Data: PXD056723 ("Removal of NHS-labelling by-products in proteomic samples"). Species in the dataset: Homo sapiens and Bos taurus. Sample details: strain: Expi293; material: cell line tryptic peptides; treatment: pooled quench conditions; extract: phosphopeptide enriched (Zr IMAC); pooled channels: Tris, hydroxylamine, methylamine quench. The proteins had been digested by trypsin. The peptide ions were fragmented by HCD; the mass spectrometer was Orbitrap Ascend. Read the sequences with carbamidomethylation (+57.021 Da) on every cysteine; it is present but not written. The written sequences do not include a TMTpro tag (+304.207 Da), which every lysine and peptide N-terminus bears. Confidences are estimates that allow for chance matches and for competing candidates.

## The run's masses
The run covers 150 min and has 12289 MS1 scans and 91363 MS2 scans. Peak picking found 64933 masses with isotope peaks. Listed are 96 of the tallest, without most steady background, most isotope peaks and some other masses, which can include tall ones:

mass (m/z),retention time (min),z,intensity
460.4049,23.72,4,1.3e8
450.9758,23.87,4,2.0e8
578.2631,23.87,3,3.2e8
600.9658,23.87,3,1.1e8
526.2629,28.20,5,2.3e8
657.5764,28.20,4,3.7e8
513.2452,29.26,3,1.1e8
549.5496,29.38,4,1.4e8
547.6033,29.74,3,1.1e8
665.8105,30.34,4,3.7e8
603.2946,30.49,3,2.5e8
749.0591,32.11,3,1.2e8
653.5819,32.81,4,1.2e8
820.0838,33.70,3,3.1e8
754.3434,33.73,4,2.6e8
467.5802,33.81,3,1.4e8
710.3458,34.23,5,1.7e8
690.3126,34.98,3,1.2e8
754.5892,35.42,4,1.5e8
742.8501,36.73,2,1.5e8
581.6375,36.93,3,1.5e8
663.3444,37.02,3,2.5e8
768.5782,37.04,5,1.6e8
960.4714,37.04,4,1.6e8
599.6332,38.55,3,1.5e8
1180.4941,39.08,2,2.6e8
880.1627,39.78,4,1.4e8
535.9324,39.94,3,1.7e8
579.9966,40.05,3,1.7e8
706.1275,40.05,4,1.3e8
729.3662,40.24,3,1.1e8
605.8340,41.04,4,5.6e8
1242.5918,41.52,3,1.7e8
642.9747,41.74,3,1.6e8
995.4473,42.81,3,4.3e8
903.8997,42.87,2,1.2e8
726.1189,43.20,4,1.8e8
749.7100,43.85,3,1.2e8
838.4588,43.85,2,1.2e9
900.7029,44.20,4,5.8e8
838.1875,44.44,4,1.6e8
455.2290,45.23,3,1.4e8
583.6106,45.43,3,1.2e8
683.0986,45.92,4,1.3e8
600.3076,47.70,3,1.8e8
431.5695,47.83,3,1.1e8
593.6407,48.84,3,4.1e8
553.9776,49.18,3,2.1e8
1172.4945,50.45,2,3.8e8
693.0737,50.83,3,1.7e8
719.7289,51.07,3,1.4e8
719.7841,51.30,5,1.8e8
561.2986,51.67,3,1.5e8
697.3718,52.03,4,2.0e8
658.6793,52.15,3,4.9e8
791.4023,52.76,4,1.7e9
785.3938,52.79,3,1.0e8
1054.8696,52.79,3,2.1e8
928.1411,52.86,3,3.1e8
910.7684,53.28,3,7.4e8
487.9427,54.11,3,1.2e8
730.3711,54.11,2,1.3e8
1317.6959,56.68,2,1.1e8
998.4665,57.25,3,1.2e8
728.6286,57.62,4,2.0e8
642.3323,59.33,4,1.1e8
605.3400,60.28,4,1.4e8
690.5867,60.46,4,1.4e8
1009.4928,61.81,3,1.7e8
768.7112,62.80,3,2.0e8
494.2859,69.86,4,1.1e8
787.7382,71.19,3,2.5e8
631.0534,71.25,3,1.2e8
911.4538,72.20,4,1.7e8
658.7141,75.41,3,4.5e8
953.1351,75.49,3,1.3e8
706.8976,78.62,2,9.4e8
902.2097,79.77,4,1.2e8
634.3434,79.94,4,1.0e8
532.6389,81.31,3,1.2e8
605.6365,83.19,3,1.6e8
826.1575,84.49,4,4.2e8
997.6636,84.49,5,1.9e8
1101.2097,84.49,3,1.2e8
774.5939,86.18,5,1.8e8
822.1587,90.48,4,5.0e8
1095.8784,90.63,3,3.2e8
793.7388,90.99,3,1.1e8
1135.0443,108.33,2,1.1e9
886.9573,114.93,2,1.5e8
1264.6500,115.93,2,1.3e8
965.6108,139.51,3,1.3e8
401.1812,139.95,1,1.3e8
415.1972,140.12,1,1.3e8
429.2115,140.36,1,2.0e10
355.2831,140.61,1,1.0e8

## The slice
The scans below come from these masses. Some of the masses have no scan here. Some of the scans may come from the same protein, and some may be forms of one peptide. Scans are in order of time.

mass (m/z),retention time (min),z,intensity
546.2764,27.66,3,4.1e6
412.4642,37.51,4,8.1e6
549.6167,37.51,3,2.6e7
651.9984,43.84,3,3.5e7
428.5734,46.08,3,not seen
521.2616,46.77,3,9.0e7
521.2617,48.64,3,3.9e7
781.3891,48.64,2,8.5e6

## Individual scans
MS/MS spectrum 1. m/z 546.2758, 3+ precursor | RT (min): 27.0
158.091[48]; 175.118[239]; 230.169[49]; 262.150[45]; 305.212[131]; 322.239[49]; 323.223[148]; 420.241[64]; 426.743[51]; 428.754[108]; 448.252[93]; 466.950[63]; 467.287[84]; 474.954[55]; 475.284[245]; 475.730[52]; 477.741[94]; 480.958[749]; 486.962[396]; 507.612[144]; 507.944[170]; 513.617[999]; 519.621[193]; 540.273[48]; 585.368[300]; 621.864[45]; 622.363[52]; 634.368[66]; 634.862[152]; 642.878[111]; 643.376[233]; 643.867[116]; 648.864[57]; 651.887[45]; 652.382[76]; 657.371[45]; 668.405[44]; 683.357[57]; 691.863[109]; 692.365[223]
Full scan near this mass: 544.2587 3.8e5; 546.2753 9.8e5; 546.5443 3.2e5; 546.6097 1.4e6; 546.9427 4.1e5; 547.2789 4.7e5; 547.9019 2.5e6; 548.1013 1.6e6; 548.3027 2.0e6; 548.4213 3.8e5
First choice: S[Phospho]RSRT[Phospho]PLISR
Confidence: 45%
Lower-ranked matches: SRS[Phospho]RT[Phospho]PLISR, 30%; S[Phospho]RS[Phospho]RTPLISR, 10%
The site of the modification is ambiguous.
Protein: Serine/arginine repetitive matrix protein 2 (SRRM2, Q9UQ35)
Fragments explained for the first candidate:
158.091,y1-NH3+
175.118,y1+
262.150,y2+
305.212,cleaved tag
477.741,b5-H3PO4++
513.617,parent-H3PO4+++
540.273,parent-H2O+++
585.368,y5+
668.405,y6-H3PO4+

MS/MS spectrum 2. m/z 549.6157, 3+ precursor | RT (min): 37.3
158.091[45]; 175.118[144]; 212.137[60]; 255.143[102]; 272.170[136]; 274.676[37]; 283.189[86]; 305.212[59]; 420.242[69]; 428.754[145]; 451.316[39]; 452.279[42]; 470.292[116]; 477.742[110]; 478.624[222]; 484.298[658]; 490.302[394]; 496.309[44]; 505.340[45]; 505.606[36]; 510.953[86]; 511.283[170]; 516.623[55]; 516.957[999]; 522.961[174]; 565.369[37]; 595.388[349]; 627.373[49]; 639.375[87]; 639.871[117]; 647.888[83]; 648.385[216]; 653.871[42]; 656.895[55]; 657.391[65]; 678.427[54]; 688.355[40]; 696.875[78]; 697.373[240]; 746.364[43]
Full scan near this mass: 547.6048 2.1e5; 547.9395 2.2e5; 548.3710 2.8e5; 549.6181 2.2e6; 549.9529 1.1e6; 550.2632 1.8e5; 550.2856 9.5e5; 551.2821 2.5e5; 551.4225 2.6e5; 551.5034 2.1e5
First choice: SRS[Phospho]RT[Phospho]PLLPR
Confidence: 60%
Lower-ranked matches: S[Phospho]RSRT[Phospho]PLLPR, 30%; S[Phospho]RS[Phospho]RTPLLPR, 5%
The site of the modification is ambiguous.
Protein: Serine/arginine repetitive matrix protein 2 (SRRM2, Q9UQ35)
Fragments explained for the first candidate:
158.091,y1-NH3+
175.118,y1+
255.143,y2-NH3+
272.170,y2+
274.676,b2++
305.212,cleaved tag
477.742,b5-H3PO4++
516.957,parent-H3PO4+++
595.388,y5+
678.427,y6-H3PO4+

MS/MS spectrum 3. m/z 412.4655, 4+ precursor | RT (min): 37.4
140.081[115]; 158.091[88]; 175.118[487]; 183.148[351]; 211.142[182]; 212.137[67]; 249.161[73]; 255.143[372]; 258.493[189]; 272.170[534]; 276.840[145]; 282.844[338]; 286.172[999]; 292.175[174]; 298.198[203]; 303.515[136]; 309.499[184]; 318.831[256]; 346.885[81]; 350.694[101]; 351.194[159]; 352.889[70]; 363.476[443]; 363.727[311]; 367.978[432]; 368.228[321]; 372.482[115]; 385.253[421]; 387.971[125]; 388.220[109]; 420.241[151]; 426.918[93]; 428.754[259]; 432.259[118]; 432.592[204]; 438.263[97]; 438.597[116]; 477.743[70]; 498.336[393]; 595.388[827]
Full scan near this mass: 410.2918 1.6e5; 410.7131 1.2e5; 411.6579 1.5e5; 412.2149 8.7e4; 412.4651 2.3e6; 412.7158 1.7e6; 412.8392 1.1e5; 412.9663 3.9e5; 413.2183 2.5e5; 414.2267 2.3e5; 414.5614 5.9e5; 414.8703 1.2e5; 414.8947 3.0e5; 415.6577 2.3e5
First choice: S[Phospho]RSRT[Phospho]PLLPR
Confidence: 45%
Lower-ranked matches: S[Phospho]RS[Phospho]RTPLLPR, 30%; SRS[Phospho]RT[Phospho]PLLPR, 20%
The site of the modification is ambiguous.
Protein: Serine/arginine repetitive matrix protein 2 (SRRM2, Q9UQ35)
Fragments explained for the first candidate:
158.091,y1-NH3+
175.118,y1+
255.143,y2-NH3+
272.170,y2+
298.198,y5++
368.228,y3-NH3+
385.253,y3+
387.971,parent-H3PO4++++
388.220,parent-H3PO4++++ isotope
477.743,b5-H3PO4++
498.336,y4+
595.388,y5+

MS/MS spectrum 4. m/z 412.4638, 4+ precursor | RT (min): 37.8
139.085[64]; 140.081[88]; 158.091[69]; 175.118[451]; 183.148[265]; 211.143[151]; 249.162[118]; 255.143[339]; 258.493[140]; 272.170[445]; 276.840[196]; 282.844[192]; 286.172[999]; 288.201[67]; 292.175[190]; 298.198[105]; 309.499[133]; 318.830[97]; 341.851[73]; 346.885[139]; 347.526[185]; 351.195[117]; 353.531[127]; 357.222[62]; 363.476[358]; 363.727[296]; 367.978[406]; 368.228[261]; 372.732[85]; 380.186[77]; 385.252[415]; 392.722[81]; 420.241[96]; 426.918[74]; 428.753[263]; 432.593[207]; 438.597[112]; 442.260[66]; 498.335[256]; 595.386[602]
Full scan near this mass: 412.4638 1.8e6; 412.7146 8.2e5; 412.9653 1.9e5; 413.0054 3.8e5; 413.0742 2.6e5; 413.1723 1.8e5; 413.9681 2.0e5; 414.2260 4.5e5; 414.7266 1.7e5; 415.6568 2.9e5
First choice: S[Phospho]RSRT[Phospho]PLLPR
Confidence: 50%
Lower-ranked matches: S[Phospho]RS[Phospho]RTPLLPR, 30%; SRS[Phospho]RT[Phospho]PLLPR, 20%
The site of the modification is ambiguous.
Protein: Serine/arginine repetitive matrix protein 2 (SRRM2, Q9UQ35)
Fragments explained for the first candidate:
158.091,y1-NH3+
175.118,y1+
255.143,y2-NH3+
272.170,y2+
298.198,y5++
368.228,y3-NH3+
380.186,y6-NH3++
385.252,y3+
498.335,y4+
595.386,y5+

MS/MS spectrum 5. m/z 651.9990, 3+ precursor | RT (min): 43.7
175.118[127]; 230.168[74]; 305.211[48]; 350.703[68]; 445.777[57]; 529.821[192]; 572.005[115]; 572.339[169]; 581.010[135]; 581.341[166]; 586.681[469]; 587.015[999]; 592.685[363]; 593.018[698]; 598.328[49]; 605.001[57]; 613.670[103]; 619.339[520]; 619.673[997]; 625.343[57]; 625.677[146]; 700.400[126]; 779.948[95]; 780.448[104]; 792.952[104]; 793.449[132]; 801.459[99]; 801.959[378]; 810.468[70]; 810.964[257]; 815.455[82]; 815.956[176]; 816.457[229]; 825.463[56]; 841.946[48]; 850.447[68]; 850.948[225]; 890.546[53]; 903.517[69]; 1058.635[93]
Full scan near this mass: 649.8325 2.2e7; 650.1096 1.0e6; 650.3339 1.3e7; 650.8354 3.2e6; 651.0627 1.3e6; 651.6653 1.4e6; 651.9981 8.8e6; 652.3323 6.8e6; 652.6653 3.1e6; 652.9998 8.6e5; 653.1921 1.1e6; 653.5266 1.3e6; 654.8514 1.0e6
First choice: S[Phospho]RTS[Phospho]PAPWKR
Confidence: 50%
Lower-ranked matches: S[Phospho]RT[Phospho]SPAPWKR, 25%; SRT[Phospho]S[Phospho]PAPWKR, 10%
The site of the modification is ambiguous.
Protein: Serine/arginine repetitive matrix protein 2 (SRRM2, Q9UQ35)
Fragments explained for the first candidate:
175.118,y1+
305.211,cleaved tag
445.777,y4++
529.821,y6++
619.339,parent-H3PO4+++
619.673,parent-H3PO4+++ isotope
890.546,y4+
1058.635,y6+

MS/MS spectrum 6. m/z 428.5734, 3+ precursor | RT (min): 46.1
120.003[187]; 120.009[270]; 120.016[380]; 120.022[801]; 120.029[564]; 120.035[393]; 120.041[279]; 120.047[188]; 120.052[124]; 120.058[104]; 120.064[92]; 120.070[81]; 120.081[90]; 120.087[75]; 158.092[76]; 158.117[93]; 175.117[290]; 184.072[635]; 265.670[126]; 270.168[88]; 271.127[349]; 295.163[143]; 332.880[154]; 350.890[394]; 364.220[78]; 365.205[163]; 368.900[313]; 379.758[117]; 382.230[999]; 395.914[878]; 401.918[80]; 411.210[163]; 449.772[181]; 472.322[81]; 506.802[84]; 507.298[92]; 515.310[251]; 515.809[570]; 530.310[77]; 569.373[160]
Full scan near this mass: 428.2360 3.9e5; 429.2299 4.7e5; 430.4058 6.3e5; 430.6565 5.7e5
First choice: SRS[Phospho]PLAIR
Confidence: 50%
Lower-ranked matches: S[Phospho]RSPLAIR, 50%
The site of the modification is ambiguous.
Protein: Serine/arginine repetitive matrix protein 2 (SRRM2, Q9UQ35)
Fragments explained for the first candidate:
158.092,y1-NH3+
175.117,y1+
265.670,b2-H2O++
395.914,parent-H3PO4+++
449.772,b6-H3PO4++
472.322,y4+
569.373,y5+

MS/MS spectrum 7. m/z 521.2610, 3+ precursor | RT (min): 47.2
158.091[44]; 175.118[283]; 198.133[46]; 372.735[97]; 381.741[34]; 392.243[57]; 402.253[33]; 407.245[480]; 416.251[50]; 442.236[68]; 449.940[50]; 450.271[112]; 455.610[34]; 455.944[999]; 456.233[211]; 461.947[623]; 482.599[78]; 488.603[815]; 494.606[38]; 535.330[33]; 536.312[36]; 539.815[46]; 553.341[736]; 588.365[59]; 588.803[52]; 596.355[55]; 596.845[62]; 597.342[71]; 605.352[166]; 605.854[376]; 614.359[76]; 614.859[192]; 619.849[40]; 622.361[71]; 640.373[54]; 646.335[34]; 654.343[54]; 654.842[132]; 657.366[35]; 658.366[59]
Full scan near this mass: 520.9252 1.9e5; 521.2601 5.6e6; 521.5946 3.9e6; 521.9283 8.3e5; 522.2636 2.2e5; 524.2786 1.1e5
First choice: SLT[Phospho]RS[Phospho]PPAIR
Confidence: 65%
Lower-ranked matches: S[Phospho]LTRS[Phospho]PPAIR, 30%
The site of the modification is ambiguous.
Protein: Serine/arginine repetitive matrix protein 2 (SRRM2, Q9UQ35)
Fragments explained for the first candidate:
158.091,y1-NH3+
175.118,y1+
372.735,b4-H3PO4++
392.243,b1+
456.233,b5-H3PO4++
488.603,parent-H3PO4+++
536.312,y5-NH3+
553.341,y5+
588.365,b3-H3PO4+
588.803,b8-H3PO4++
622.361,y6-H3PO4+

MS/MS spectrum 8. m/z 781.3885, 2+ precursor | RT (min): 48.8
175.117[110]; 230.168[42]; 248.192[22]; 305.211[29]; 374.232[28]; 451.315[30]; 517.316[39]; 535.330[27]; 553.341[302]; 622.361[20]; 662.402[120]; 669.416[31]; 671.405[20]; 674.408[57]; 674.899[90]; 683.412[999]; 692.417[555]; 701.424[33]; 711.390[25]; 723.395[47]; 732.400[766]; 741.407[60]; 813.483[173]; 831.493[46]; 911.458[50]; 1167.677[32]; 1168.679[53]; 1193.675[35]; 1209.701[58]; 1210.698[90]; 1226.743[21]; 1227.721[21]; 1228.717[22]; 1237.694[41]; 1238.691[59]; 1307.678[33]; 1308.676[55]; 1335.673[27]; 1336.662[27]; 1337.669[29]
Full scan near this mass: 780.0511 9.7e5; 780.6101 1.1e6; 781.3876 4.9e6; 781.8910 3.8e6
First choice: S[Phospho]LTRS[Phospho]PPAIR
Confidence: 85%
Lower-ranked matches: SLT[Phospho]RS[Phospho]PPAIR, 5%
The site of the modification is ambiguous.
Protein: Serine/arginine repetitive matrix protein 2 (SRRM2, Q9UQ35)
Fragments explained for the first candidate:
175.117,y1+
553.341,y5+
622.361,y6-H3PO4+
732.400,parent-H3PO4++
911.458,b5-H3PO4+

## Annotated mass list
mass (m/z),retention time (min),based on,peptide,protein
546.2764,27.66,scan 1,S[Phospho]RSRT[Phospho]PLISR (site uncertain),SRRM2
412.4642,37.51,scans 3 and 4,S[Phospho]RSRT[Phospho]PLLPR (site uncertain),SRRM2
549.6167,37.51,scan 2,SRS[Phospho]RT[Phospho]PLLPR (site uncertain),SRRM2
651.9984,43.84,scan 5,S[Phospho]RTS[Phospho]PAPWKR (site uncertain),SRRM2
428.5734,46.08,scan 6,SRS[Phospho]PLAIR (site uncertain),SRRM2
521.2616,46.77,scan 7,SLT[Phospho]RS[Phospho]PPAIR (site uncertain),SRRM2
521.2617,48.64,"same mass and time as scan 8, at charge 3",S[Phospho]LTRS[Phospho]PPAIR (site uncertain),SRRM2
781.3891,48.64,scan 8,S[Phospho]LTRS[Phospho]PPAIR (site uncertain),SRRM2

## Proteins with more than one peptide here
- Scans 1, 2, 3, 4, 5, 6, 7 and 8: 5 peptides of Serine/arginine repetitive matrix protein 2 (SRRM2, Q9UQ35). These scans cover residues 1854-1863, 1876-1885, 2030-2039, 2044-2051 and 2067-2076 of its 2752 residues.